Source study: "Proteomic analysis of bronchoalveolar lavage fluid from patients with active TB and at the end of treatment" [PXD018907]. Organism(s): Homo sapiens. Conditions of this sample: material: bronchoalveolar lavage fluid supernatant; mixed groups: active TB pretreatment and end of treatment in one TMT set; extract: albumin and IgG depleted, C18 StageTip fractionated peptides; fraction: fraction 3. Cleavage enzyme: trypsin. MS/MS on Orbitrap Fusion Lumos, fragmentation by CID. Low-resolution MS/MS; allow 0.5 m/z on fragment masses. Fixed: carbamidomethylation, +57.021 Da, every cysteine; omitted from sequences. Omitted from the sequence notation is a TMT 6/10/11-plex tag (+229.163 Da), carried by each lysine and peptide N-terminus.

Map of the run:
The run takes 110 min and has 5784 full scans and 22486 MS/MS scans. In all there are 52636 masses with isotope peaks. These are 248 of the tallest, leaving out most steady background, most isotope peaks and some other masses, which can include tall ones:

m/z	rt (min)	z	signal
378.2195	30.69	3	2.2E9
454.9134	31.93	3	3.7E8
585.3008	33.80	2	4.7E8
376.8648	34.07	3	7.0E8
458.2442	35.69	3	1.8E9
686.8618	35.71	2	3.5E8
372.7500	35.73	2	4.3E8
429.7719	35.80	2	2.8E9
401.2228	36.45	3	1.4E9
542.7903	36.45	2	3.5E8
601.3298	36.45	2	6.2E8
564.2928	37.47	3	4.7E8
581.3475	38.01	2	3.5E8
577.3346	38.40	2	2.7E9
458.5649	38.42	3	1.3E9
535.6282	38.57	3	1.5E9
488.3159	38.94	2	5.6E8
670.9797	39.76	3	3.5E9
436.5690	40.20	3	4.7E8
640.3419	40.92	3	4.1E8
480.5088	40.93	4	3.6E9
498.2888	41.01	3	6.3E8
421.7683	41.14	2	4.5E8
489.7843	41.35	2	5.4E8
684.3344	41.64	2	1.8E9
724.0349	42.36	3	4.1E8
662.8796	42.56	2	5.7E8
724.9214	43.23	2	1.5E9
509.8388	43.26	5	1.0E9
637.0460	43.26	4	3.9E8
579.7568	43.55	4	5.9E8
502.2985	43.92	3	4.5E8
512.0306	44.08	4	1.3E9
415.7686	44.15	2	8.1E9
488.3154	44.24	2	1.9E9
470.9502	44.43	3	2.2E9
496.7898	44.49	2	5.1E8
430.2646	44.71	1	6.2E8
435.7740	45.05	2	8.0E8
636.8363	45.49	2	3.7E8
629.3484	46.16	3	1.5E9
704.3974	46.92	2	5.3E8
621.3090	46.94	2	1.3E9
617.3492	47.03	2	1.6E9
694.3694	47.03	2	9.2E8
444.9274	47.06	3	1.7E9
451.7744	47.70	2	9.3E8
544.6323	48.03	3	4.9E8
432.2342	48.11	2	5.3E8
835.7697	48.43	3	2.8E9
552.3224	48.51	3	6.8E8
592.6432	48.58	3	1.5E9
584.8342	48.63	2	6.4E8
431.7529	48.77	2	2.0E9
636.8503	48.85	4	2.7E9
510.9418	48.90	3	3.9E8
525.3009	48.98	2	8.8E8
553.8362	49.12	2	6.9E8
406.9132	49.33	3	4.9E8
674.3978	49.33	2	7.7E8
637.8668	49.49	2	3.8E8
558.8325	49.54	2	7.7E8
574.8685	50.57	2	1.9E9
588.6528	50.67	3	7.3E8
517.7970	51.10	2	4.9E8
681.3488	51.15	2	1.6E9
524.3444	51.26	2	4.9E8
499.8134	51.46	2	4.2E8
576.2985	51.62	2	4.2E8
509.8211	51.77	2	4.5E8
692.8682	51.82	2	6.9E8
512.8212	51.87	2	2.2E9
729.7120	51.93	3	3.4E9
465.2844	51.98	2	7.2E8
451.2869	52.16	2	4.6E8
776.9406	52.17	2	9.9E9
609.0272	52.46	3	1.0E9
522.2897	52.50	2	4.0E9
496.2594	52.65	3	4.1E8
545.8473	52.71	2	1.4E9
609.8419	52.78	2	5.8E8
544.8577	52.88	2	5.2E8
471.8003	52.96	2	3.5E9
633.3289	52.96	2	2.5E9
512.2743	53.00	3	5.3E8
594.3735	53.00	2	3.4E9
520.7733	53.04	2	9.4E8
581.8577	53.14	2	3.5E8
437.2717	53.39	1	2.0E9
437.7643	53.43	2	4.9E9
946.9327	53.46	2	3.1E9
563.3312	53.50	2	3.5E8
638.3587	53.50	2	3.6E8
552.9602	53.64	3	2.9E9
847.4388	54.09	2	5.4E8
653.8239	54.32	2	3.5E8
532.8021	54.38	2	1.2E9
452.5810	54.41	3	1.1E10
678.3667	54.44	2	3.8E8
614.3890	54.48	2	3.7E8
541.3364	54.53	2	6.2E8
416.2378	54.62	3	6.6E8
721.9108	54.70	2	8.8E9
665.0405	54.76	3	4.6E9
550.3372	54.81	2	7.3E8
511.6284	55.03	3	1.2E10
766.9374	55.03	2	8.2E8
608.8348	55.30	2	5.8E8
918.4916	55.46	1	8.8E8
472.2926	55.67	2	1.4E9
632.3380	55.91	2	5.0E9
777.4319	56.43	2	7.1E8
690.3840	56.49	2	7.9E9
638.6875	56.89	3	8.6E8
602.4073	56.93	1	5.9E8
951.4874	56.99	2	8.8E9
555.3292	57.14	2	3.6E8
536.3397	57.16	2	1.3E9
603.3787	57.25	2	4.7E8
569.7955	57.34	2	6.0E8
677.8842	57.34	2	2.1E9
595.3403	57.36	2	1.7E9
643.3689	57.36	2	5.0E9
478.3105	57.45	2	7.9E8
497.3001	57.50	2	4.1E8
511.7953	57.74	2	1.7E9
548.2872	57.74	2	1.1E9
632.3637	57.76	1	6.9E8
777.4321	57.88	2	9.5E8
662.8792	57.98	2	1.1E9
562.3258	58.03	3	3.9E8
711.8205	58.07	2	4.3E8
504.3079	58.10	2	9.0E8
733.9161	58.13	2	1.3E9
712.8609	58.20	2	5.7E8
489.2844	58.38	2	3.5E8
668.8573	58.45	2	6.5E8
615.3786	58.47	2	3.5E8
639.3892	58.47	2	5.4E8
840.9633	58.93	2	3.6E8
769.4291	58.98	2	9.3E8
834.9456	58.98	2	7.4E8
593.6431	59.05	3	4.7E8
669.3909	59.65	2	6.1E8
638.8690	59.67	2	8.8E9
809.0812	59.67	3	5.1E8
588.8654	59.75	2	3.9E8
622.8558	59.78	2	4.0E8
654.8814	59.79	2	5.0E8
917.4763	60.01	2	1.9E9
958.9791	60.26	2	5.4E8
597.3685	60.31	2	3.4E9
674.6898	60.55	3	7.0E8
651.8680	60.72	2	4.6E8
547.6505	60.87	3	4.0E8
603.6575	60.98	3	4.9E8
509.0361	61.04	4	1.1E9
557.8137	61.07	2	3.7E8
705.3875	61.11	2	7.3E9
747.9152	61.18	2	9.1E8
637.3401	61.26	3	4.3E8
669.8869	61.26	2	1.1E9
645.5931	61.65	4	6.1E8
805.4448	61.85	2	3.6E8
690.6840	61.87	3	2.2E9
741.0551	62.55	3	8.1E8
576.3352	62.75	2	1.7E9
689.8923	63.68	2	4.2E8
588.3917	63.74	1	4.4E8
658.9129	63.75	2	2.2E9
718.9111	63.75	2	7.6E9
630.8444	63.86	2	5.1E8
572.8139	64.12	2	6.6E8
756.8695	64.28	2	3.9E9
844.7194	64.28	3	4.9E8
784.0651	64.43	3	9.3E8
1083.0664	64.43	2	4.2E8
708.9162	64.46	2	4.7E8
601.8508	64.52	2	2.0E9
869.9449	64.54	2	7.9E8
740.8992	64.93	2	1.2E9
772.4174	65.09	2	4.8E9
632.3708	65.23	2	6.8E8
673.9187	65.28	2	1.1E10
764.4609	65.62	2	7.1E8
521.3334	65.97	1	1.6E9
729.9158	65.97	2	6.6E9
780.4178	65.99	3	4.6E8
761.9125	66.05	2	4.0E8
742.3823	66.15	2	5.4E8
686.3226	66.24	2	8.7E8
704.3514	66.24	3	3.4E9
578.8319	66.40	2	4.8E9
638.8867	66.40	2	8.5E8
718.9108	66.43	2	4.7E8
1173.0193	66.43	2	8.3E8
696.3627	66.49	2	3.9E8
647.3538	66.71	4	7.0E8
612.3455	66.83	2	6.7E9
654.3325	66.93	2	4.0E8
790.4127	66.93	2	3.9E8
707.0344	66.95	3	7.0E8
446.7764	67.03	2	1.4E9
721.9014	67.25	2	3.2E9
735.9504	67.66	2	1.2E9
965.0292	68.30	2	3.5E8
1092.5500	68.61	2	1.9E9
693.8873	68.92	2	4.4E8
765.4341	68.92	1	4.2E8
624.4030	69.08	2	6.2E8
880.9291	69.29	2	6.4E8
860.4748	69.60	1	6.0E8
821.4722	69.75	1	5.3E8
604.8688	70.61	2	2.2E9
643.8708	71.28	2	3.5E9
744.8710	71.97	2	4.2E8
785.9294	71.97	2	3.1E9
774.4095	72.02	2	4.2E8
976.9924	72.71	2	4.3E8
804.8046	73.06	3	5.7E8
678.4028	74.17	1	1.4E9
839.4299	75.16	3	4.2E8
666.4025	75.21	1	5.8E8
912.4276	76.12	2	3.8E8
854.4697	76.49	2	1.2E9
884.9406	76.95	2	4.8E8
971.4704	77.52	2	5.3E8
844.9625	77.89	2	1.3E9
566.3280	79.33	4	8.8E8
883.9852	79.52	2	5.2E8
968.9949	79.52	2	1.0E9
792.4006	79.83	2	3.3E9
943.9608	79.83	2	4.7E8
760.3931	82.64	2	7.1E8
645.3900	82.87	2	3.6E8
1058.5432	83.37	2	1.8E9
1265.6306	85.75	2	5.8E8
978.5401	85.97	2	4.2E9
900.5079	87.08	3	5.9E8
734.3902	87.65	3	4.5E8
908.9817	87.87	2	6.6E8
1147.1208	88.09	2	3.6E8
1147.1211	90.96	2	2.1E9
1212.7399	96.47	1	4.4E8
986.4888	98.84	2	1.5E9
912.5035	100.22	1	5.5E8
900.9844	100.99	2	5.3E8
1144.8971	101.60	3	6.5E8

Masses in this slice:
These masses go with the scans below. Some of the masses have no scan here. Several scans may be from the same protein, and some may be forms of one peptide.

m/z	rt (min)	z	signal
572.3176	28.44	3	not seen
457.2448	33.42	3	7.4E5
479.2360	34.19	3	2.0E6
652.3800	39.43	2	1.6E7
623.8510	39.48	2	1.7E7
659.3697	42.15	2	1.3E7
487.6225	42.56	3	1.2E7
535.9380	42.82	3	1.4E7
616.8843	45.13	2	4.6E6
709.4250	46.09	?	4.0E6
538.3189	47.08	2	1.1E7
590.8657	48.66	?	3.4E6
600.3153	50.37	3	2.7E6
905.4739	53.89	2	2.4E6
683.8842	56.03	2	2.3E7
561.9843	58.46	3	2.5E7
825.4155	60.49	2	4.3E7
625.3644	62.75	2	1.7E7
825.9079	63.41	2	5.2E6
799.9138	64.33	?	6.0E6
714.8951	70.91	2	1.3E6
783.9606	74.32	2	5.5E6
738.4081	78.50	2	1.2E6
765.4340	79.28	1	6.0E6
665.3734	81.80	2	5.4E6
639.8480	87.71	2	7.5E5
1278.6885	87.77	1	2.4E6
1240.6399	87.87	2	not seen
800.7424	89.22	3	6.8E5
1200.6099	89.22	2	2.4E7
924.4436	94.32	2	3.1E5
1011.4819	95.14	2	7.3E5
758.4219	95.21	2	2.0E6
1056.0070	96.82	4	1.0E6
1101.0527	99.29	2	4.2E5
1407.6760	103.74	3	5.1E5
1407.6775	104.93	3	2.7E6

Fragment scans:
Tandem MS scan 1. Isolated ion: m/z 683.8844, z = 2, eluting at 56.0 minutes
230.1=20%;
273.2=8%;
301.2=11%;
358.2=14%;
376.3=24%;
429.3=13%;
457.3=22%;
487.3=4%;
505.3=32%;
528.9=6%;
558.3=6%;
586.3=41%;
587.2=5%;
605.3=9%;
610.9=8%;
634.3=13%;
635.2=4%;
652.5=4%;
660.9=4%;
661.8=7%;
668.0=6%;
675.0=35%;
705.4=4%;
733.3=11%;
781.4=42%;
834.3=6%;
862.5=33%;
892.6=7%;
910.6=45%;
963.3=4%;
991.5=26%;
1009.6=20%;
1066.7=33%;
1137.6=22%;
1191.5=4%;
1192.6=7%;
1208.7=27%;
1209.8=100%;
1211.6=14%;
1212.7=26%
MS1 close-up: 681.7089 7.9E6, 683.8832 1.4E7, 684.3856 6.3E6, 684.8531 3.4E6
Plausible peptides:
1) AGVEFEEK, 99%
Fragment assignments: {"a1": 273.2, "b1": 301.2, "b2": 358.2, "y1": 376.3, "a3": 429.3, "b3": 457.3, "y2-H2O": 487.3, "y2": 505.3, "a4": 558.3, "b4": 586.3, "b4 M+1": 587.2, "y3": 634.3, "y3 M+1": 635.2, "precursor-H2O^2": 675.0, "a5": 705.4, "b5": 733.3, "y4": 781.4, "a6": 834.3, "b6": 862.5, "y5-H2O": 892.6, "y5": 910.6, "b7": 991.5, "y6": 1009.6, "y7": 1066.7}

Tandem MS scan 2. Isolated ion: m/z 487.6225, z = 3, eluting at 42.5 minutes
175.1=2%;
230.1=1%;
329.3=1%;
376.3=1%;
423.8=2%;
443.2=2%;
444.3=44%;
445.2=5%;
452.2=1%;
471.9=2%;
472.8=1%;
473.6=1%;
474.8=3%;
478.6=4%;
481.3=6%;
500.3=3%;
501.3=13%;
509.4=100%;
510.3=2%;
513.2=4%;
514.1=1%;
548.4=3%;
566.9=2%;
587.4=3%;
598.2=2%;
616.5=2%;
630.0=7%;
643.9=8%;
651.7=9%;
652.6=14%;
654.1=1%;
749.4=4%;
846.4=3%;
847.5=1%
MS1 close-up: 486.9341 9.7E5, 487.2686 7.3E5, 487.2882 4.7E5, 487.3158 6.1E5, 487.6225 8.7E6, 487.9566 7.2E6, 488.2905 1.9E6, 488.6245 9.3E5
Plausible peptides:
1) VDGPPPRPQLR, 99%
Fragment assignments: {"y1": 175.1, "b2": 444.3, "b2 M+1": 445.2, "b7^2": 474.8, "b3": 501.3, "y9^2": 509.4, "y4": 513.2, "y4 M+1": 514.1, "y10^2": 566.9, "b9^2": 587.4, "b10^2": 643.9, "y6-NH3": 749.4}

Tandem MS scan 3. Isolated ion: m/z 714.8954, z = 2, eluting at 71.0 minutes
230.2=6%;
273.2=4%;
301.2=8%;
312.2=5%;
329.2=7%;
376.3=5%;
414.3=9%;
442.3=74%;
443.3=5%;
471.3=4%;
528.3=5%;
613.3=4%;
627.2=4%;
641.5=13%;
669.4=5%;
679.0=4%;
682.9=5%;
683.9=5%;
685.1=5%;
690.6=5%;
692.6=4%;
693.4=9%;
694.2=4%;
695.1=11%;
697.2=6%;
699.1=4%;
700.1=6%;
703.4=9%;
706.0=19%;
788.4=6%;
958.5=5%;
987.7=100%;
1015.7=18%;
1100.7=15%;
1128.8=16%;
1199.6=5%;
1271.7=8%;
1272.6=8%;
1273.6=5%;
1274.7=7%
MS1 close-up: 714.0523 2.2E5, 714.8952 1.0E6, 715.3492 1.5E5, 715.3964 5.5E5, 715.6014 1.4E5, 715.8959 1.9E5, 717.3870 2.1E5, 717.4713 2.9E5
Plausible peptides:
1) ALGGLACDLPGR, 99%
Fragment assignments: {"a1": 273.2, "b1": 301.2, "y3-NH3": 312.2, "y3": 329.2, "b2": 414.3, "y4": 442.3, "b3": 471.3, "b4": 528.3, "b5": 641.5, "precursor-H2O^2": 706.0, "y7": 788.4, "y9": 958.5, "b8": 987.7, "y10": 1015.7, "b9": 1100.7, "y11": 1128.8}

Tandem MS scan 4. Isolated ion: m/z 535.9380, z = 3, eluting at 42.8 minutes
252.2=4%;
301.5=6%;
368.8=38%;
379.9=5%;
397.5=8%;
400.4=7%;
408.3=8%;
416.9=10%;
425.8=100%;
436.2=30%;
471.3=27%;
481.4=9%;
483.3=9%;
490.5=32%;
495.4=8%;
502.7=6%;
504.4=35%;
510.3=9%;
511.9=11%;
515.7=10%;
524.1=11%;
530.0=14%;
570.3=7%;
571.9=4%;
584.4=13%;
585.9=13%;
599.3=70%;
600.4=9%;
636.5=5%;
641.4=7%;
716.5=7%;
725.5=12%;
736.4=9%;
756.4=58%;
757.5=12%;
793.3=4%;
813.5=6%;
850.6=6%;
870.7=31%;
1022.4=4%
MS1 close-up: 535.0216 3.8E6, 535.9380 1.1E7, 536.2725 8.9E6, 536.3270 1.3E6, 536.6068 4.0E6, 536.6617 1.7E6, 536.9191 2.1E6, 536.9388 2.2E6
Plausible peptides:
1) AVALGDGGHYTCR, 99%
Fragment assignments: {"y5^2": 368.8, "b2": 400.4, "y7-H2O^2": 416.9, "y7^2": 425.8, "y3": 436.2, "b3": 471.3, "y8^2": 483.3, "b9-H2O^2": 495.4, "y9-H2O^2": 502.7, "b9^2": 504.4, "y9^2": 511.9, "precursor-H2O^3": 530.0, "b4": 584.4, "b10^2": 585.9, "y4": 599.3, "y4 M+1": 600.4, "b11^2": 636.5, "b5": 641.4, "b12^2": 716.5, "y5": 736.4, "b6": 756.4, "b6 M+1": 757.5, "y6": 793.3, "b7": 813.5, "b8": 870.7, "y9": 1022.4}

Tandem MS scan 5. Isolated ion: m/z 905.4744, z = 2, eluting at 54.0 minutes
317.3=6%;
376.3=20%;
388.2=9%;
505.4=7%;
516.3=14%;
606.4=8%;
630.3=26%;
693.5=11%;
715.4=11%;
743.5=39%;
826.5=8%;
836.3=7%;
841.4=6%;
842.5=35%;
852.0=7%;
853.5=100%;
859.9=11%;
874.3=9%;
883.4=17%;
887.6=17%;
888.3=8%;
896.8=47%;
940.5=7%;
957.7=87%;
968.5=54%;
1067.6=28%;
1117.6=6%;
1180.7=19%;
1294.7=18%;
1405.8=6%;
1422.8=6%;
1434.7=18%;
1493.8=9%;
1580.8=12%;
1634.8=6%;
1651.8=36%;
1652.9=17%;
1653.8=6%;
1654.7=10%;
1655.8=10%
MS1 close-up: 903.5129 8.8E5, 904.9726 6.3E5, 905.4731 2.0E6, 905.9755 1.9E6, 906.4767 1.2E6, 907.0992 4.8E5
Plausible peptides:
1) SAQNLVDCSTEK, 99%
Fragment assignments: {"b1": 317.3, "y1": 376.3, "b2": 388.2, "y2": 505.4, "b3": 516.3, "y3": 606.4, "b4": 630.3, "y4": 693.5, "a5": 715.4, "b5": 743.5, "y5-NH3": 836.3, "b6": 842.5, "y5": 853.5, "precursor-H2O^2": 896.8, "b7-NH3": 940.5, "b7": 957.7, "y6": 968.5, "y7": 1067.6, "b8": 1117.6, "y8": 1180.7, "y9": 1294.7, "y10-NH3": 1405.8, "y10": 1422.8, "b11": 1434.7, "y11": 1493.8}

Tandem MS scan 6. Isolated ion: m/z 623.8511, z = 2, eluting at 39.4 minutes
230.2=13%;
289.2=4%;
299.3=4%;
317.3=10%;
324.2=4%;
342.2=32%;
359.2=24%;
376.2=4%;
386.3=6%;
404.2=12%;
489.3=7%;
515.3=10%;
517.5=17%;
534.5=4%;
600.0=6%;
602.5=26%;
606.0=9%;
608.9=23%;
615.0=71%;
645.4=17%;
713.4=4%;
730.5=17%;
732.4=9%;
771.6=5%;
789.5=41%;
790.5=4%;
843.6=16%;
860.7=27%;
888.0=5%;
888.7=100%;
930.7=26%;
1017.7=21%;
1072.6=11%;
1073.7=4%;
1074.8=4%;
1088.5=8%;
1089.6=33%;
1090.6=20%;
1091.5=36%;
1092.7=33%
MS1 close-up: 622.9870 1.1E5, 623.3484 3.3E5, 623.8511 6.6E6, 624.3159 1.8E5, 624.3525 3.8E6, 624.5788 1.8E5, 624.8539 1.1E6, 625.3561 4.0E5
Plausible peptides:
1) SQSISGVPSR, 90%
2) SSQISGVPSR, 10%
The peaks leave doubt about the order of one residue pair.
Fragment assignments for the first candidate: {"a1": 289.2, "b1": 317.3, "y3-NH3": 342.2, "y3": 359.2, "y5 or b3-NH3": 515.3, "y6": 602.5, "precursor-H2O^2": 615.0, "b4": 645.4, "b5": 732.4, "b6-H2O": 771.6, "b6": 789.5, "b6 M+1": 790.5, "b7": 888.7, "y9": 930.7, "b9": 1072.6, "b9 M+1": 1073.7}

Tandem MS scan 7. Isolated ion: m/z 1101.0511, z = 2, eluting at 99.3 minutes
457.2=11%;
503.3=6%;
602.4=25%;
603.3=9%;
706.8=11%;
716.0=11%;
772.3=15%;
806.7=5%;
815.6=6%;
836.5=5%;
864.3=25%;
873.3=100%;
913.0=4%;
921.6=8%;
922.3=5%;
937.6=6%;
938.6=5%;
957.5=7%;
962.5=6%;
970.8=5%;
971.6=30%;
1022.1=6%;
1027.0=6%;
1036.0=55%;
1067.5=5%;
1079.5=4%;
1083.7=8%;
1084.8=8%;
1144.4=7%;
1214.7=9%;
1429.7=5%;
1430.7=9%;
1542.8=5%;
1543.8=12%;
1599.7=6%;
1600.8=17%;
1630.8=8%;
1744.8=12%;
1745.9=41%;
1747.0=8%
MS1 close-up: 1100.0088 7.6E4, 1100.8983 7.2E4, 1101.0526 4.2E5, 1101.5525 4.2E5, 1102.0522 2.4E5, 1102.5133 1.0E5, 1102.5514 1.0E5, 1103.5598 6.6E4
Plausible peptides:
1) SWVPHTFESELSDPVEL, 99%
Fragment assignments: {"y4": 457.2, "b2": 503.3, "b3": 602.4, "b3 M+1": 603.3, "y7": 772.3, "b5": 836.5, "b13^2": 873.3, "b14^2": 921.6, "b6": 937.6, "b16^2": 1036.0, "b10": 1429.7, "b11": 1542.8, "y14": 1599.7, "b13": 1744.8}

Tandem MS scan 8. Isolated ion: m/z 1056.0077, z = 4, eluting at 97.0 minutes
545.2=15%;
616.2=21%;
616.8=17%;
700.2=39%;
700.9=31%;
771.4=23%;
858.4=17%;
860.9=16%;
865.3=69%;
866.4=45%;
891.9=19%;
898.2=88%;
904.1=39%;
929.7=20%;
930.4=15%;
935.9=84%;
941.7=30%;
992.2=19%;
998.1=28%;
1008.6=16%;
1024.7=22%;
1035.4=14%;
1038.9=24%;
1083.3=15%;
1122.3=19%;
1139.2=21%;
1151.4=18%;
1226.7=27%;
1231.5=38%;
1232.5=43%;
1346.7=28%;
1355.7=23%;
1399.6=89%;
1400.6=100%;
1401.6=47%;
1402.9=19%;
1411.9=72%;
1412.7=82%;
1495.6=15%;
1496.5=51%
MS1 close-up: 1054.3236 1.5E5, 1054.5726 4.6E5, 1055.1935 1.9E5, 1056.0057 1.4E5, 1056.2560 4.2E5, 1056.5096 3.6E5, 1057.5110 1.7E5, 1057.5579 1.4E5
Plausible peptides:
1) LHDNQN(+0.98)GWSGDSAPVELILSDETLPAPEFSPEPESGR, 40%
2) LHDN(+0.98)QNGWSGDSAPVELILSDETLPAPEFSPEPESGR, 10%
The peaks do not settle the modification site.
Fragment assignments for the first candidate: {"y5": 545.2, "y11^2": 616.2, "y7": 771.4, "y8": 858.4, "y17^2": 929.7, "b19^2": 1139.2, "y11": 1231.5, "y13": 1399.6, "b24-H2O^2": 1402.9, "b24^2": 1411.9, "b26^2 or y14-NH3": 1495.6}

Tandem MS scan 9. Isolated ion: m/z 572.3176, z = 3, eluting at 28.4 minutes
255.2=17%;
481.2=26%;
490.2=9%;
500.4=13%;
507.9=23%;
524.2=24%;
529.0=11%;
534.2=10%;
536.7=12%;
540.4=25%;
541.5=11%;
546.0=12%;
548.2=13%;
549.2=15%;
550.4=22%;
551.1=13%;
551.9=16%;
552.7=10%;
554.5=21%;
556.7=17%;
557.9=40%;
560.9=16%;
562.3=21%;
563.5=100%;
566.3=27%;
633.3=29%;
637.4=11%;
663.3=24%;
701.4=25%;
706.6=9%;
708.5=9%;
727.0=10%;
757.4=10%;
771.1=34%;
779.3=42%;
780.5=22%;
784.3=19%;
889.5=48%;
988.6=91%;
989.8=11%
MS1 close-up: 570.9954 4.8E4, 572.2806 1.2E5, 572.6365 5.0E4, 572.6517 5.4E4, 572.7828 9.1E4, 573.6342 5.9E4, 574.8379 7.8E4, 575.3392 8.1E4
Plausible peptides:
1) SSSAAPQRPISTQR, 55%
Fragment assignments: {"b8^2": 507.9, "b9^2": 556.7, "b4": 562.3, "b5": 633.3, "y6": 701.4, "b13^2": 771.1}

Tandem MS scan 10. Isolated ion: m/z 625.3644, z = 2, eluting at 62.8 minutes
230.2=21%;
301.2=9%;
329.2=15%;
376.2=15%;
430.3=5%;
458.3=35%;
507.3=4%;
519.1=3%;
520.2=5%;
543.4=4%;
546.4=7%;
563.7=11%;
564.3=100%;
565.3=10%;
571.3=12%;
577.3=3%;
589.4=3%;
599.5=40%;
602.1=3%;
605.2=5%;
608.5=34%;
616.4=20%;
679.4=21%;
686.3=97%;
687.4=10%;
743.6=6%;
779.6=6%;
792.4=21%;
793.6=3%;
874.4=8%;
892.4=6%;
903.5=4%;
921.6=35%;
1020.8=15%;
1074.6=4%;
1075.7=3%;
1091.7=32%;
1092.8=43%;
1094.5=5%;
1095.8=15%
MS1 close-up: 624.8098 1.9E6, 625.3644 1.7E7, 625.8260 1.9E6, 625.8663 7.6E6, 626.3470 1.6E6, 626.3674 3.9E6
Plausible peptides:
1) VEIDGMK, 99%
Fragment assignments: {"a1": 301.2, "b1": 329.2, "y1": 376.2, "a2": 430.3, "b2": 458.3, "y2": 507.3, "a3": 543.4, "y3-H2O": 546.4, "y3": 564.3, "y3 M+1": 565.3, "b3": 571.3, "precursor-H2O^2": 616.4, "y4": 679.4, "b4": 686.3, "b4 M+1": 687.4, "b5": 743.6, "y5": 792.4, "y5 M+1": 793.6, "b6": 874.4, "y6-H2O": 903.5, "y6": 921.6}

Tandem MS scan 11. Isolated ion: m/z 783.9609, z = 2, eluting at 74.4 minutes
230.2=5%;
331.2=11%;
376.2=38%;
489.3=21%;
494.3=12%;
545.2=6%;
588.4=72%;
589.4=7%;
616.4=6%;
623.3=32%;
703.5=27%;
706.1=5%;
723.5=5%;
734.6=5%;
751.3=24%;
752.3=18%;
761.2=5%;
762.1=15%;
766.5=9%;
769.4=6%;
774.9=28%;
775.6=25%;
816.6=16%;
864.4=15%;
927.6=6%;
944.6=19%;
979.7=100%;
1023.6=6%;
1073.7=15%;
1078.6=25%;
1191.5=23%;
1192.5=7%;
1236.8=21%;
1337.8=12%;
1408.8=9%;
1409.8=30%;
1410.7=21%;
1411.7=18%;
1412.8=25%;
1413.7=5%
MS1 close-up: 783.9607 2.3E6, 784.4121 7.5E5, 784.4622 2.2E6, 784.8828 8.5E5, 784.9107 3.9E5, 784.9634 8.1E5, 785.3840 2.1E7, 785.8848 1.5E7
Plausible peptides:
1) TYEQLDVLK, 99%
Fragment assignments: {"b1": 331.2, "y1": 376.2, "y2": 489.3, "b2": 494.3, "y3": 588.4, "y3 M+1": 589.4, "b3": 623.3, "y4": 703.5, "a4": 723.5, "b4": 751.3, "precursor-H2O^2": 774.9, "y5": 816.6, "b5": 864.4, "y6-NH3": 927.6, "y6": 944.6, "b6": 979.7, "y7": 1073.7, "b7": 1078.6, "b8": 1191.5, "b8 M+1": 1192.5, "y8": 1236.8}

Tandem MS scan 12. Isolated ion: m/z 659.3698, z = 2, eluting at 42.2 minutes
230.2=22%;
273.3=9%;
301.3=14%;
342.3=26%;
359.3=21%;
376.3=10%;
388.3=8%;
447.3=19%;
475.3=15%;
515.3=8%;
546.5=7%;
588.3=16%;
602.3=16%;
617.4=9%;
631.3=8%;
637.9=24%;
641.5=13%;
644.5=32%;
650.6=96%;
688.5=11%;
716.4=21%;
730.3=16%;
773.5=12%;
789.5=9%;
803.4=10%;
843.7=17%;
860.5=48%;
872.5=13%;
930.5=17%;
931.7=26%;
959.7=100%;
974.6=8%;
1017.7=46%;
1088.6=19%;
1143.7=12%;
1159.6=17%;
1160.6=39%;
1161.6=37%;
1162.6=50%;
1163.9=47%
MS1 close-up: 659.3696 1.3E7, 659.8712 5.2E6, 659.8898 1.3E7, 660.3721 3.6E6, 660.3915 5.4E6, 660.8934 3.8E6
Relative to scan 6, this peptide measures about 71.04 Da heavier. The peaks in common include scan 6's y3, y6 and y9. Shifted by that mass: that scan's b1 to 388.3 (b2 here), b4 to 716.4 (b5 here), b5 to 803.4 (b6 here), b6 to 860.5 (b7 here), b7 to 959.7 (b8 here).
Plausible peptides:
1) ASQSISGVPSR, 98%
Fragment assignments: {"a1": 273.3, "b1": 301.3, "y3-NH3": 342.3, "y3": 359.3, "b2": 388.3, "y5": 515.3, "y6": 602.3, "precursor-H2O^2": 650.6, "a5": 688.5, "b5": 716.4, "b6": 803.4, "b7": 860.5, "y9": 930.5, "b8": 959.7, "y10": 1017.7, "b10": 1143.7}

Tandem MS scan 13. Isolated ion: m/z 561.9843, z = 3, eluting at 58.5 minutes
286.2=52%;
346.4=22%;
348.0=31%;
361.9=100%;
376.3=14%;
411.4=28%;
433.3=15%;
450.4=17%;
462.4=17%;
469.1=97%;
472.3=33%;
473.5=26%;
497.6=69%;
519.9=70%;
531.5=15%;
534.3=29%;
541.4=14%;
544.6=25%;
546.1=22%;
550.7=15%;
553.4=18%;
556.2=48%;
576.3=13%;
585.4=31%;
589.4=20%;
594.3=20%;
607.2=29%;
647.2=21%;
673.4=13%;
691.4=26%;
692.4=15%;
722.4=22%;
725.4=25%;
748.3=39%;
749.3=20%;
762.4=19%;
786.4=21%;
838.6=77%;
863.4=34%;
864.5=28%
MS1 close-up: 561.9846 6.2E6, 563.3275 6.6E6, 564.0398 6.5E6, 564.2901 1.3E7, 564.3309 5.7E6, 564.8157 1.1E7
Plausible peptides:
1) LELHVDGPPPRPQ, 99%
Fragment assignments: {"y6^2": 346.4, "b4^2": 361.9, "b5^2": 411.4, "b6^2": 469.1, "b2": 472.3, "b7^2": 497.6, "y10-H2O^2": 541.4, "b8^2": 546.1, "precursor-H2O^3": 556.2, "y5-H2O": 576.3, "b3": 585.4, "y5": 594.3, "y6": 691.4, "y6 M+1": 692.4, "b4": 722.4, "y7": 748.3, "y7 M+1": 749.3, "y8": 863.4}

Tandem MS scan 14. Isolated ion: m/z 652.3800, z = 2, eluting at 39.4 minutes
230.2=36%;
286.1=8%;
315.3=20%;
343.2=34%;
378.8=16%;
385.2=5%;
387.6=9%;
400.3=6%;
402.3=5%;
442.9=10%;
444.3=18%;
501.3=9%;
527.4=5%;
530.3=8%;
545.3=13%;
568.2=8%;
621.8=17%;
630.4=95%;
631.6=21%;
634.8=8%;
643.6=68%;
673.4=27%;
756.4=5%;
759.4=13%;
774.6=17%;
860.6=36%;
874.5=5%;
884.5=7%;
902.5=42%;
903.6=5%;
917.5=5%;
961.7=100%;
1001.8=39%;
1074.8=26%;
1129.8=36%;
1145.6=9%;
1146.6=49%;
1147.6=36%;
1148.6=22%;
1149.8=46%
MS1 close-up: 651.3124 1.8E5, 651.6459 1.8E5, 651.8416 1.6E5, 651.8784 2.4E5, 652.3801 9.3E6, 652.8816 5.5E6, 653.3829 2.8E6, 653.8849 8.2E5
Plausible peptides:
1) LTTQTQVQR, 99%
Fragment assignments: {"y2-NH3": 286.1, "a1": 315.3, "b1": 343.2, "y3-NH3": 385.2, "y3": 402.3, "b2": 444.3, "b3-H2O": 527.4, "y4": 530.3, "b3": 545.3, "precursor-H2O^2": 643.6, "b4": 673.4, "b5-H2O": 756.4, "y6": 759.4, "b5": 774.6, "y7": 860.6, "a6": 874.5, "b6-H2O": 884.5, "b6": 902.5, "b6 M+1": 903.6, "y8": 961.7, "b7": 1001.8, "b8": 1129.8}

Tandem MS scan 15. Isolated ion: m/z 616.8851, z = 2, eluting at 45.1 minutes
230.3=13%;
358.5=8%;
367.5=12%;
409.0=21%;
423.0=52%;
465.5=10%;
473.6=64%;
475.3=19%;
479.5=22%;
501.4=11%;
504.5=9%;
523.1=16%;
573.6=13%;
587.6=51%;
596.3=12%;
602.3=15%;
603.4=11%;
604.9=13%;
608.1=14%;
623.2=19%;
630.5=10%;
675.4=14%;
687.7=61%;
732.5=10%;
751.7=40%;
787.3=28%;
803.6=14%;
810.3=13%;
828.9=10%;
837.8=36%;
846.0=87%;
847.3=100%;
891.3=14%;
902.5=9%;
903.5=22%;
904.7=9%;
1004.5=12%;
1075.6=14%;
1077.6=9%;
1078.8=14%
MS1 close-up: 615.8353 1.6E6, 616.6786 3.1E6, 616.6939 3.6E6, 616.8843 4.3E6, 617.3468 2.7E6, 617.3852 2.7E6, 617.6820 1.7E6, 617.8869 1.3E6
Plausible peptides:
1) TVAEVQK, 75%
Fragment assignments: {"a3": 473.6, "b3": 501.4, "y2": 504.5, "precursor-H2O^2": 608.1, "b4": 630.5, "y4": 732.5, "y5": 803.6, "y6": 902.5}

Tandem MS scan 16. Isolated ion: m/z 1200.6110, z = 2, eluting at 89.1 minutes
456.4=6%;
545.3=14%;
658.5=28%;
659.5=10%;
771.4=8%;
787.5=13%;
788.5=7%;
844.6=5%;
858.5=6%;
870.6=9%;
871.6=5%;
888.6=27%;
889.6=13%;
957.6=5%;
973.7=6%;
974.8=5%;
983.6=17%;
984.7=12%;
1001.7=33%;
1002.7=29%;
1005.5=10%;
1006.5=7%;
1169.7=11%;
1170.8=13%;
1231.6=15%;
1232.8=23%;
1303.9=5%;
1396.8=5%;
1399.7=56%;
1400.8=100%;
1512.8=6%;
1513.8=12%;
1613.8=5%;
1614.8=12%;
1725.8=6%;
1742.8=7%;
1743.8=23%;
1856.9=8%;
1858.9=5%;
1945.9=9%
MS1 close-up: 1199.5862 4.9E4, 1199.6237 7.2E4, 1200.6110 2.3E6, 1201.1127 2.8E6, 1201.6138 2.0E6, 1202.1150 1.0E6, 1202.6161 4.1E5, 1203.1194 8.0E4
Plausible peptides:
1) ILSDETLPAPEFSPEPESGR, 99%
Fragment assignments: {"b2": 456.4, "y5": 545.3, "b4": 658.5, "b4 M+1": 659.5, "y7": 771.4, "b5": 787.5, "b5 M+1": 788.5, "y8": 858.5, "b6-H2O": 870.6, "b6-H2O M+1": 871.6, "b6": 888.6, "b6 M+1": 889.6, "a7": 973.7, "b7-H2O": 983.6, "b7-H2O M+1": 984.7, "b7": 1001.7, "y9": 1005.5, "y9 M+1": 1006.5, "b9": 1169.7, "y11": 1231.6, "y13": 1399.7, "y14": 1512.8, "y15": 1613.8, "y16-NH3": 1725.8, "y16": 1742.8}

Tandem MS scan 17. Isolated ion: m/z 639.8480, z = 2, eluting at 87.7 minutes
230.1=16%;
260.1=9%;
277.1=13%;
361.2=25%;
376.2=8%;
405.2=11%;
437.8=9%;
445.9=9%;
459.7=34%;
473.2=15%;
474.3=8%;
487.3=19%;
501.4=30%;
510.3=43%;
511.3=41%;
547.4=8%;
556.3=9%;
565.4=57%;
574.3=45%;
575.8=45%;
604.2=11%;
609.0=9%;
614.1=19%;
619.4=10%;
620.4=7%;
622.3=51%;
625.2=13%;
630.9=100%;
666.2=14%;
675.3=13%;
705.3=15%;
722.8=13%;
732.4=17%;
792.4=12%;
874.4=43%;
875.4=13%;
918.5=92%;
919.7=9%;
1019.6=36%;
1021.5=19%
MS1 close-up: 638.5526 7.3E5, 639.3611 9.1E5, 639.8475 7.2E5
Plausible peptides:
1) SGLSTGWTQL, 99%
Fragment assignments: {"y2": 260.1, "y3": 361.2, "b3": 487.3, "b4-H2O": 556.3, "b4": 574.3, "y5": 604.2, "precursor-H2O^2": 630.9, "b5": 675.3, "y6": 705.3, "b6": 732.4, "y7": 792.4, "b7": 918.5, "b7 M+1": 919.7, "b8": 1019.6}

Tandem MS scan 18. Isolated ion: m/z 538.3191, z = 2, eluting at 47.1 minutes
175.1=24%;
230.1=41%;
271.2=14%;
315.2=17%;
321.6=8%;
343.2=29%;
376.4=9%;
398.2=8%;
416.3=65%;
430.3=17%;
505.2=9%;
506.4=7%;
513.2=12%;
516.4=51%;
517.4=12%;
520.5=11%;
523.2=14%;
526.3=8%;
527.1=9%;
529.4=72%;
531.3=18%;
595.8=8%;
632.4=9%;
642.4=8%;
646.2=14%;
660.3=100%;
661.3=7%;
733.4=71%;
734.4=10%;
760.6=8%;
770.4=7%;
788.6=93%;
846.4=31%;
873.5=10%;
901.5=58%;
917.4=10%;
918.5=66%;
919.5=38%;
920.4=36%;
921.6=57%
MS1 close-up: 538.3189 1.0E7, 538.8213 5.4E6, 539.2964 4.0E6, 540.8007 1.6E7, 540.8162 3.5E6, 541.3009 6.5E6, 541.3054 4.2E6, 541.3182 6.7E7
Plausible peptides:
1) LSTEQLR, 99%
Fragment assignments: {"y1": 175.1, "y2-NH3": 271.2, "a1": 315.2, "b1": 343.2, "y3-H2O": 398.2, "y3": 416.3, "b2": 430.3, "b3-H2O": 513.2, "precursor-H2O^2": 529.4, "b3": 531.3, "a4": 632.4, "b4-H2O": 642.4, "y5": 646.2, "b4": 660.3, "b4 M+1": 661.3, "y6": 733.4, "y6 M+1": 734.4, "b5-H2O": 770.4, "b5": 788.6, "a6": 873.5, "b6": 901.5}

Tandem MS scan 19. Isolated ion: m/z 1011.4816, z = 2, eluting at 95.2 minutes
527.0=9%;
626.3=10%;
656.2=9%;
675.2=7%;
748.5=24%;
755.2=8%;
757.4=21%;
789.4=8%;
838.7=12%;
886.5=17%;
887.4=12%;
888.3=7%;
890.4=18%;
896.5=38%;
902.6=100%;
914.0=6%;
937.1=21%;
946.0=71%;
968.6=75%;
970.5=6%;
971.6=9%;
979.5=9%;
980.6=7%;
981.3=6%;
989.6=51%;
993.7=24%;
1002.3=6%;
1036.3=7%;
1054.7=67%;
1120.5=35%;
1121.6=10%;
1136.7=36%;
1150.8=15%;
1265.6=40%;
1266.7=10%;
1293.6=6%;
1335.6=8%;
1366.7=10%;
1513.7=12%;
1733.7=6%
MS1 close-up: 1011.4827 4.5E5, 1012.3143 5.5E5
Plausible peptides:
1) FGSWMTDPLAPEGDNR, 90%
Fragment assignments: {"b5": 838.7, "y9": 968.6, "b7": 1054.7, "b10": 1335.6, "b14": 1733.7}

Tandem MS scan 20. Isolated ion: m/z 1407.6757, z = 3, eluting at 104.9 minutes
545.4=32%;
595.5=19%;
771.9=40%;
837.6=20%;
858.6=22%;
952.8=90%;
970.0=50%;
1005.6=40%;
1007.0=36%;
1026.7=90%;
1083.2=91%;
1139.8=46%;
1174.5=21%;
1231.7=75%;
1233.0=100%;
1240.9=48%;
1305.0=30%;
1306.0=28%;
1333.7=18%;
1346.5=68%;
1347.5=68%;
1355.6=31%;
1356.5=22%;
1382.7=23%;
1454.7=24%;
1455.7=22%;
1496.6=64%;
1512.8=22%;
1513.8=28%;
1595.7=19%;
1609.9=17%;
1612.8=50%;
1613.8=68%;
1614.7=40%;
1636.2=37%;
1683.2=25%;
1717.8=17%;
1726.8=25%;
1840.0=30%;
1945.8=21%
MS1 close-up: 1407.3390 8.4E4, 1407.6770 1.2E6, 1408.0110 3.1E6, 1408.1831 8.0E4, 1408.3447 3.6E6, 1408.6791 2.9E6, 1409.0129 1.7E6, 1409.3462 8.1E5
Against scan 16, this peptide measures about 1820.80 Da heavier. Shared peaks include scan 16's y5, y8, y9, y11, y14 and y15.
Plausible peptides:
1) LHDNQN(+0.98)GWSGDSAPVELILSDETLPAPEFSPEPESGR, 65%
2) LHDN(+0.98)QNGWSGDSAPVELILSDETLPAPEFSPEPESGR, 5%
The peaks do not settle the modification site.
Fragment assignments for the first candidate: {"y5": 545.4, "b3": 595.5, "b5": 837.6, "y8": 858.6, "y9": 1005.6, "b20-NH3^2": 1174.5, "y11": 1231.7, "b22^2": 1305.0, "b23^2": 1355.6, "y13-NH3": 1382.7, "b11": 1454.7, "b11 M+1": 1455.7, "y14": 1512.8, "y29^2 or a12": 1513.8, "b13": 1612.8, "y15": 1613.8, "y15 M+1": 1614.7, "y17-H2O": 1840.0}

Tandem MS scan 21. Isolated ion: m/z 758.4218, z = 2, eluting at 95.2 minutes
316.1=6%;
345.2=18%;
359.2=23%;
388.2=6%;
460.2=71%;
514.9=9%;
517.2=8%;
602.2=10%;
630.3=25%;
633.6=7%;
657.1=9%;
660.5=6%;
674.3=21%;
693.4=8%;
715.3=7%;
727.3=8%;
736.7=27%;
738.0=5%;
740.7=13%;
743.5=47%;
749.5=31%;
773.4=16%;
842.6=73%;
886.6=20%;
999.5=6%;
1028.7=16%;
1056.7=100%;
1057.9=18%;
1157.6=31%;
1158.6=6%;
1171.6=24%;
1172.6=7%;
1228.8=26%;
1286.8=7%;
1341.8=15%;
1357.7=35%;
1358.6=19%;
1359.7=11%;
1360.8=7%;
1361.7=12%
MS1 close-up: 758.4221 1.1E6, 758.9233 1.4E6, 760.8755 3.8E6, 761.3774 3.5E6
Plausible peptides:
1) DDGLLVWEAIR, 99%
Fragment assignments: {"b1": 345.2, "y3": 359.2, "b2": 460.2, "b3": 517.2, "a4": 602.2, "b4": 630.3, "y5": 674.3, "a5": 715.3, "b5": 743.5, "precursor-H2O^2": 749.5, "y6": 773.4, "b6": 842.6, "y7": 886.6, "y8": 999.5, "b7": 1028.7, "y9": 1056.7, "y9 M+1": 1057.9, "b8": 1157.6, "b8 M+1": 1158.6, "y10": 1171.6, "y10 M+1": 1172.6, "b9": 1228.8, "b10": 1341.8}

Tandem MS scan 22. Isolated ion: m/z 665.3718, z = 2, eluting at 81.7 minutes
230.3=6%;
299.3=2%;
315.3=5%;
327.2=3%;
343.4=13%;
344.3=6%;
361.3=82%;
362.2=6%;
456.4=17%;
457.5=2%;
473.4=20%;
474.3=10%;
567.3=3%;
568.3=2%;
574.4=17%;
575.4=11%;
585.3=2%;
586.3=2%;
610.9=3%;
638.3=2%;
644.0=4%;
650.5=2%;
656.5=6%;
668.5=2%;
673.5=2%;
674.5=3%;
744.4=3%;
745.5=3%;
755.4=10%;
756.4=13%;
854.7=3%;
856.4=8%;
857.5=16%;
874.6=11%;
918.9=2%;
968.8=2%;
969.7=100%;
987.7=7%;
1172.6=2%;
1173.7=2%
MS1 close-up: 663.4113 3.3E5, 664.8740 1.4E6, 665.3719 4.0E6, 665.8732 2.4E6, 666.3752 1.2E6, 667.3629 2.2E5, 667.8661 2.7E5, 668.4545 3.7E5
Plausible peptides:
1) ILPDSVDWR, 99%
Fragment assignments: {"a1": 315.3, "b1": 343.4, "y2": 361.3, "y2 M+1": 362.2, "b2": 456.4, "b2 M+1": 457.5, "y4": 575.4, "b4-H2O": 650.5, "precursor-H2O^2": 656.5, "b4": 668.5, "b5": 755.4, "b6": 854.7, "y7-H2O": 856.4, "y7-NH3": 857.5, "y7": 874.6, "b7": 969.7, "y8": 987.7}

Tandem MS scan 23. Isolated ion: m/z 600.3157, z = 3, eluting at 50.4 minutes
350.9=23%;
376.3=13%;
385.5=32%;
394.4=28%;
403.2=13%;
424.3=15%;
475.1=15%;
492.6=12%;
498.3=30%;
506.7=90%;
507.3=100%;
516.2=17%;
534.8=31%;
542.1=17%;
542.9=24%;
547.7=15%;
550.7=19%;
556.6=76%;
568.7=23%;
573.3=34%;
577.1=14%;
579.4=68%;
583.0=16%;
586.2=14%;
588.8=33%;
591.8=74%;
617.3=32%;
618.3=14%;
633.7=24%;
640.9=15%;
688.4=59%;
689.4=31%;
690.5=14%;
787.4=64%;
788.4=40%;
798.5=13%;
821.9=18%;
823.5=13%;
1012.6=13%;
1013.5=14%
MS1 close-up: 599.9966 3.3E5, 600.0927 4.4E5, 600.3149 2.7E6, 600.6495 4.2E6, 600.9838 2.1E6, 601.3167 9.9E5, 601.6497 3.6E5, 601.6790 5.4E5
Plausible peptides:
1) GHEM(+15.99)SPQVATLIDR, 99%
Fragment assignments: {"b4^2": 350.9, "y7^2 or b5^2": 394.4, "y3": 403.2, "b2": 424.3, "b7^2 or y9^2": 506.7, "y4": 516.2, "y10^2": 550.7, "b8^2": 556.6, "b9-H2O^2": 583.0, "b9^2": 591.8, "y5": 617.3, "y5 M+1": 618.3, "y6": 688.4, "y6 M+1": 689.4, "b5 or y7": 787.4, "y9": 1012.6}

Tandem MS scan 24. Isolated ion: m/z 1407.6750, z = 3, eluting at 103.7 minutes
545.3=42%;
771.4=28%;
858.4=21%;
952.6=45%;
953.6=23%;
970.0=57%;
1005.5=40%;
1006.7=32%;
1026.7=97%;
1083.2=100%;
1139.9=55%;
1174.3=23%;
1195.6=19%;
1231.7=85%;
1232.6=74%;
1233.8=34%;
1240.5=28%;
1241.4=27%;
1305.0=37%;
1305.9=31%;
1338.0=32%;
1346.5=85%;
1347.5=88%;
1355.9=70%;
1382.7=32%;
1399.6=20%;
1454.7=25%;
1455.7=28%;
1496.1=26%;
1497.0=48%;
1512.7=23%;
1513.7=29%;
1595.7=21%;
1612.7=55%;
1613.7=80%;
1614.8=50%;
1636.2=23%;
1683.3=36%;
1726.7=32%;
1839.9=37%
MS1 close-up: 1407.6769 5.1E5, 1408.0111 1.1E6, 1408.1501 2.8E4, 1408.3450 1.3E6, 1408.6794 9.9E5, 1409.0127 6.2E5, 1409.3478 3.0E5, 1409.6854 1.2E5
Against scan 16, this peptide measures about 1820.80 Da heavier. Shared peaks include scan 16's y5, y7, y8, y9, y11, y13, y14 and y15.
Plausible peptides:
1) LHDNQN(+0.98)GWSGDSAPVELILSDETLPAPEFSPEPESGR, 70%
2) LHDN(+0.98)QNGWSGDSAPVELILSDETLPAPEFSPEPESGR, 10%
The peaks do not settle the modification site.
Fragment assignments for the first candidate: {"y5": 545.3, "y7": 771.4, "y8": 858.4, "b6": 952.6, "b6 M+1": 953.6, "y9": 1005.5, "b8": 1195.6, "y11": 1231.7, "y11 M+1": 1232.6, "b21^2": 1240.5, "b22^2 or y24^2": 1305.0, "y13": 1399.6, "b11": 1454.7, "b11 M+1": 1455.7, "b26^2": 1496.1, "y14": 1512.7, "y29^2 or a12": 1513.7, "b13-NH3 or y15-H2O": 1595.7, "b13": 1612.7, "y15": 1613.7, "y15 M+1": 1614.8}

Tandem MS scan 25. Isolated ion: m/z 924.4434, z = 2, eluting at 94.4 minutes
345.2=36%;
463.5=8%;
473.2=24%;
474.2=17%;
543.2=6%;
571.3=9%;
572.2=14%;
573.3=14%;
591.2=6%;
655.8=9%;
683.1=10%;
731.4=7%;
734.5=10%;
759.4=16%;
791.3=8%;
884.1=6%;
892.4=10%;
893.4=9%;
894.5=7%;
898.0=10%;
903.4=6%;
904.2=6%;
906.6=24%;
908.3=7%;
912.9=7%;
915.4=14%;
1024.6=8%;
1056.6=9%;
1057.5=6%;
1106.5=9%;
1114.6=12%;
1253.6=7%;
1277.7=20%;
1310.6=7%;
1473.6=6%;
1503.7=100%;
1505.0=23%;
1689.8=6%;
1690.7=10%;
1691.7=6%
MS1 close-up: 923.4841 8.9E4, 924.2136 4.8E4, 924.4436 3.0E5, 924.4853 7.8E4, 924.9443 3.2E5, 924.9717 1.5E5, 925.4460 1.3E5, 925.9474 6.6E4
Plausible peptides:
1) DPEYGEWFGYLSR, 99%
Fragment assignments: {"b1": 345.2, "a3": 543.2, "b3": 571.3, "b4": 734.5, "b5": 791.3, "a6": 892.4, "b6-NH3": 903.4, "precursor-H2O^2": 915.4, "b7": 1106.5, "y9": 1114.6, "b8": 1253.6, "y10": 1277.7, "b9": 1310.6, "b10": 1473.6, "y12": 1503.7}

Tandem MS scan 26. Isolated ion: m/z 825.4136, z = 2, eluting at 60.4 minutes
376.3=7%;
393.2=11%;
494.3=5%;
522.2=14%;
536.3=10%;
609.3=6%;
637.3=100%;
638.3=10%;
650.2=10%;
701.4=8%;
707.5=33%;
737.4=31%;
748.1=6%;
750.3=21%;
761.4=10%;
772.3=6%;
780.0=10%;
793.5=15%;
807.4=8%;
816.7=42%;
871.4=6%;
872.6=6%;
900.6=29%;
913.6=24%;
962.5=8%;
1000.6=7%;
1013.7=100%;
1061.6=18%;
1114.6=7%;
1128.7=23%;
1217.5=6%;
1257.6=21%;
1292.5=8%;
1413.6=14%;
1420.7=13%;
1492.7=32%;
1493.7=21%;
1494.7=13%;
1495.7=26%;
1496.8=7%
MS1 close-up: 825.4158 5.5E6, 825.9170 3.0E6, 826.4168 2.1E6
Plausible peptides:
1) YEDLYSNCK, 99%
Fragment assignments: {"y1": 376.3, "b1": 393.2, "a2": 494.3, "b2": 522.2, "y2": 536.3, "a3": 609.3, "b3": 637.3, "b3 M+1": 638.3, "y3": 650.2, "y4": 737.4, "b4": 750.3, "precursor-H2O^2": 816.7, "y5": 900.6, "b6": 1000.6, "y6": 1013.7, "b7": 1114.6, "y7": 1128.7, "y8": 1257.6}

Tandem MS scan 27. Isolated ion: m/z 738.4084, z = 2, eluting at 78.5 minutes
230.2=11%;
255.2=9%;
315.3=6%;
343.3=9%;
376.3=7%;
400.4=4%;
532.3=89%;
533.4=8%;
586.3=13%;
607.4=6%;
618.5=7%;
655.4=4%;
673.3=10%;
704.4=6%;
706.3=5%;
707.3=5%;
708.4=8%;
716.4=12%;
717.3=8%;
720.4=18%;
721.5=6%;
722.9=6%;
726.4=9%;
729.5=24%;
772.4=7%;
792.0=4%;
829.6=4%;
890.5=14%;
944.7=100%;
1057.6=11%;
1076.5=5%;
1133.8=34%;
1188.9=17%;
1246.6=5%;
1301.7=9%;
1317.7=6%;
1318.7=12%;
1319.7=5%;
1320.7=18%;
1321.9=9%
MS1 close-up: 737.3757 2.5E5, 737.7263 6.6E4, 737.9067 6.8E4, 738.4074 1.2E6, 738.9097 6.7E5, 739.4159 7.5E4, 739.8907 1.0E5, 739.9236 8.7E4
Plausible peptides:
1) IGGESVGDLMIR, 99%
Fragment assignments: {"a1": 315.3, "b1": 343.3, "b2": 400.4, "y4": 532.3, "y4 M+1": 533.4, "b4": 586.3, "b5-H2O": 655.4, "b5": 673.3, "y6": 704.4, "precursor-H2O^2": 729.5, "b6": 772.4, "b7": 829.6, "y8": 890.5, "b8": 944.7, "b9": 1057.6, "y10": 1076.5, "y11": 1133.8, "b11": 1301.7}

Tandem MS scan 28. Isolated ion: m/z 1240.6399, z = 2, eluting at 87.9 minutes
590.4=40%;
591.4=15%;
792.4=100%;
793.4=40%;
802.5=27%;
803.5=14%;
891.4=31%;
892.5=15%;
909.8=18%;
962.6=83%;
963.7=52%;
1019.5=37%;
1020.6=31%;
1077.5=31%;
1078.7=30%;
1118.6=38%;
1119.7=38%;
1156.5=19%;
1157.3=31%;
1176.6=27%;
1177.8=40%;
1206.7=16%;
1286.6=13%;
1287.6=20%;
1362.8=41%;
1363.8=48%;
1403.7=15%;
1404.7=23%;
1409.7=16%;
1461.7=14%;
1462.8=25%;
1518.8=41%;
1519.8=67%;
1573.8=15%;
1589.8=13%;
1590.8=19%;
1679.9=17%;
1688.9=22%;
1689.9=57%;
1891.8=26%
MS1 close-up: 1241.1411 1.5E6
Plausible peptides:
1) DNFADVQVSVVDCPDLTK, 99%
Fragment assignments: {"y3": 590.4, "y3 M+1": 591.4, "b5": 792.4, "b5 M+1": 793.4, "y5": 802.5, "y5 M+1": 803.5, "b6": 891.4, "b6 M+1": 892.5, "y6": 962.6, "y6 M+1": 963.7, "b7": 1019.5, "y7": 1077.5, "b8": 1118.6, "y8": 1176.6, "b10-H2O": 1286.6, "b10-NH3": 1287.6, "y10": 1362.8, "b11": 1403.7, "y11": 1461.7, "b12": 1518.8, "y12": 1589.8, "y13": 1688.9}

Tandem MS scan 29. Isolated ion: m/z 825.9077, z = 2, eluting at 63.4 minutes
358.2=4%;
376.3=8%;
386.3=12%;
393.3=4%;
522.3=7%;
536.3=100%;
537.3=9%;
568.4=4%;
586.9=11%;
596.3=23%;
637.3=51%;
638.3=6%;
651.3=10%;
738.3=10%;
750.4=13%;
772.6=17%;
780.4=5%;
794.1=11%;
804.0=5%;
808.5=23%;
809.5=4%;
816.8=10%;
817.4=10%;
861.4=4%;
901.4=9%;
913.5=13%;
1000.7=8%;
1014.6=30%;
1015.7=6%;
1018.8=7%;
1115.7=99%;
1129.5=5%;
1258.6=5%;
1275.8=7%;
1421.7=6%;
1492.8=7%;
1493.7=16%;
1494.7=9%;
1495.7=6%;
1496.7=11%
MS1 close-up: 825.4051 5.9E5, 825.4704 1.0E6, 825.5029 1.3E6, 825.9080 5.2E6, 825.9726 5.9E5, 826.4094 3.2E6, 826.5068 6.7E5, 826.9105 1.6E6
Relative to scan 26, this peptide measures about 0.99 Da heavier. The peaks in common include that scan's b1, b2, b3, b4, y1 and y2.
Plausible peptides:
1) YEDLYSN(+0.98)CK, 99%
Fragment assignments: {"y1-H2O": 358.2, "y1": 376.3, "b1": 393.3, "b2": 522.3, "y2": 536.3, "y2 M+1": 537.3, "b3": 637.3, "b3 M+1": 638.3, "y3": 651.3, "y4": 738.3, "b4": 750.4, "precursor-H2O^2": 816.8, "y5": 901.4, "b5": 913.5, "y6": 1014.6, "y6 M+1": 1015.7, "y7": 1129.5}

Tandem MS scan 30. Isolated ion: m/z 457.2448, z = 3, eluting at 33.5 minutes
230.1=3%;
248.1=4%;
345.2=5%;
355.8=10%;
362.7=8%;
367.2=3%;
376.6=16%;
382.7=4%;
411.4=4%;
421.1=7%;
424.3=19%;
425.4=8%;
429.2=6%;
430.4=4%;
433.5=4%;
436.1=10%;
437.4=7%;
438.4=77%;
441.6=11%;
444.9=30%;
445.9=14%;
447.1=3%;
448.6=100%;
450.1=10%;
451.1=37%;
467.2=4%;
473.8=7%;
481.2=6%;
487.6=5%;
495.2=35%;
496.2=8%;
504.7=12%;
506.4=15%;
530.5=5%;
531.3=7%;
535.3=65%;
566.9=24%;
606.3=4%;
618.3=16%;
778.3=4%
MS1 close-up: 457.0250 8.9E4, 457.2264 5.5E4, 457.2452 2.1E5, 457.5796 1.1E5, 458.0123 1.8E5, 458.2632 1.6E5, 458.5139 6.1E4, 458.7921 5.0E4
Plausible peptides:
1) GHAPCSSVLGR, 99%
Fragment assignments: {"b3^2": 248.1, "y3": 345.2, "b5^2": 376.6, "b2": 424.3, "b2 M+1": 425.4, "y8^2": 438.4, "precursor-H2O^3": 451.1, "a3": 467.2, "y9^2": 473.8, "b3": 495.2, "b3 M+1": 496.2, "y5": 531.3, "y6": 618.3, "y7": 778.3}

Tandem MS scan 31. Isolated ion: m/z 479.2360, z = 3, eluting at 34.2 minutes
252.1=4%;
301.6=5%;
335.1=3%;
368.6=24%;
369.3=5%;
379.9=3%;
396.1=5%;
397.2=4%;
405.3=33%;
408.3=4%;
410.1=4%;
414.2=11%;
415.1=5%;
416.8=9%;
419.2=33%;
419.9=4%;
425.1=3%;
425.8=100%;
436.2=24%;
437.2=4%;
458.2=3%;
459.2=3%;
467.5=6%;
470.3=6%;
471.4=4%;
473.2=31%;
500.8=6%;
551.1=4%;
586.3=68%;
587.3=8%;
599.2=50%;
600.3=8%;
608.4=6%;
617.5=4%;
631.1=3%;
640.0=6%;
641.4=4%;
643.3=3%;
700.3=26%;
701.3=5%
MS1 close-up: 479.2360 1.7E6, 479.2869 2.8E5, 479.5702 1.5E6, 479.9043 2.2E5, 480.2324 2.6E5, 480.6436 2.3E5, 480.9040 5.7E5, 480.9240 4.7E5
Compared with scan 4, the neutral mass is about 170.11 Da lighter. Shared peaks include scan 4's y3, y4, y5^2 and y7^2. Shifted by that mass, divided by the ion's charge: scan 4's b4 to 414.2 (b2 here), b6 to 586.3 (b4 here), b7 to 643.3 (b5 here), b8 to 700.3 (b6 here), b9^2 to 419.2 (b7^2 here).
Plausible peptides:
1) ALGDGGHYTCR, 99%
Fragment assignments: {"y2": 335.1, "y5^2": 368.6, "b2": 414.2, "y7-H2O^2": 416.8, "b7^2": 419.2, "y7^2": 425.8, "y3": 436.2, "y3 M+1": 437.2, "precursor-H2O^3": 473.2, "b8^2": 500.8, "b4": 586.3, "b4 M+1": 587.3, "y4": 599.2, "y4 M+1": 600.3, "b5": 643.3, "b6": 700.3, "b6 M+1": 701.3}

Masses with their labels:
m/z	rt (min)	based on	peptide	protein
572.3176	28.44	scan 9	SSSAAPQRPISTQR (uncertain)	MAPRE1, if the peptide is right
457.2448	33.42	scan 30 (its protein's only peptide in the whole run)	GHAPCSSVLGR	LTBP2 (rests on one peptide)
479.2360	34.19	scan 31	ALGDGGHYTCR	A1BG
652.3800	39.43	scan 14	LTTQTQVQR	CRISP3
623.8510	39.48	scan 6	SQSISGVPSR	IGKV6D-21 (or a close relative)
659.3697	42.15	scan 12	ASQSISGVPSR	IGKV6D-21 (or a close relative)
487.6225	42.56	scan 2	VDGPPPRPQLR	A1BG
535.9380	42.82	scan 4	AVALGDGGHYTCR	A1BG
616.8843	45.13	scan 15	TVAEVQK (uncertain)	MSLN, if the peptide is right
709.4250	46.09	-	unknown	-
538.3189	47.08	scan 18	LSTEQLR	MSLN
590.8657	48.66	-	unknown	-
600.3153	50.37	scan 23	GHEM(+15.99)SPQVATLIDR	a variant or close relative of MSLN
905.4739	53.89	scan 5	SAQNLVDCSTEK	CTSS
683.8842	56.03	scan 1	AGVEFEEK	GSTA2 (or a close relative)
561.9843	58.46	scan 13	LELHVDGPPPRPQ	A1BG
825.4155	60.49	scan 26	YEDLYSNCK	CRISP3
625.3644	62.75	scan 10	VEIDGMK	GSTA2 (or a close relative)
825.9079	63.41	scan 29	YEDLYSN(+0.98)CK	CRISP3
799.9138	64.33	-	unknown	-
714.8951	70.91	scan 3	ALGGLACDLPGR	MSLN
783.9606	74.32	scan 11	TYEQLDVLK	MSLN
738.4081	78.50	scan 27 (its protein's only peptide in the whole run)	IGGESVGDLMIR	CNTN6 (rests on one peptide)
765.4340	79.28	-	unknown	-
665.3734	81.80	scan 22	ILPDSVDWR	CTSS
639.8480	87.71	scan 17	SGLSTGWTQL	A1BG
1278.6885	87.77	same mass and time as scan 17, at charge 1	SGLSTGWTQL	A1BG
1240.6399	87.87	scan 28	DNFADVQVSVVDCPDLTK	C11orf54
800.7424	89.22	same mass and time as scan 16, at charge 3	ILSDETLPAPEFSPEPESGR	A1BG
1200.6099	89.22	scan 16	ILSDETLPAPEFSPEPESGR	A1BG
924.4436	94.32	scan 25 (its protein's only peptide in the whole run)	DPEYGEWFGYLSR	RENBP (rests on one peptide)
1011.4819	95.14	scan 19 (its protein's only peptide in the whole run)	FGSWMTDPLAPEGDNR	OLFM1 (rests on one peptide)
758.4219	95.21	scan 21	DDGLLVWEAIR	ALOX5
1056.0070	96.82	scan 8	LHDNQN(+0.98)GWSGDSAPVELILSDETLPAPEFSPEPESGR (only a guess)	A1BG, if the peptide is right
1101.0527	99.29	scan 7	SWVPHTFESELSDPVEL	A1BG
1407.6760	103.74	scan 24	LHDNQN(+0.98)GWSGDSAPVELILSDETLPAPEFSPEPESGR (uncertain)	A1BG, if the peptide is right
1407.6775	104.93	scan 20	LHDNQN(+0.98)GWSGDSAPVELILSDETLPAPEFSPEPESGR (uncertain)	A1BG, if the peptide is right

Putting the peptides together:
- Scans 1 and 10: 2 peptides of Glutathione S-transferase A2 (GSTA2, P09210). These scans cover residues 26-33 and 58-64 of its 222 residues. Each could also come from a close relative.
- Scans 2, 4, 7, 13, 16, 17 and 31: 7 peptides of Alpha-1B-glycoprotein (A1BG, P04217). These scans cover residues 95-104, 268-280, 300-319, 392-406 and 474-490 of its 495 residues. Scans 8, 20 and 24 may belong here too.
- Scans 3, 11, 18 and 23: 4 peptides of Mesothelin (MSLN, Q13421) or of its close relatives. Scan 15 may belong here too.
- Scans 5 and 22: 2 peptides of Cathepsin S (CTSS, P25774). These scans cover residues 114-122 and 163-174 of its 331 residues.
- Scans 6 and 12: 2 peptides of Immunoglobulin kappa variable 6D-21 (IGKV6D-21, A0A0A0MT36). These scans cover residues 70-80 of its 114 residues. Each could also come from a close relative.
- Scans 14, 26 and 29: 2 peptides of Cysteine-rich secretory protein 3 (CRISP3, P54108). These scans cover residues 32-40 and 209-217 of its 245 residues.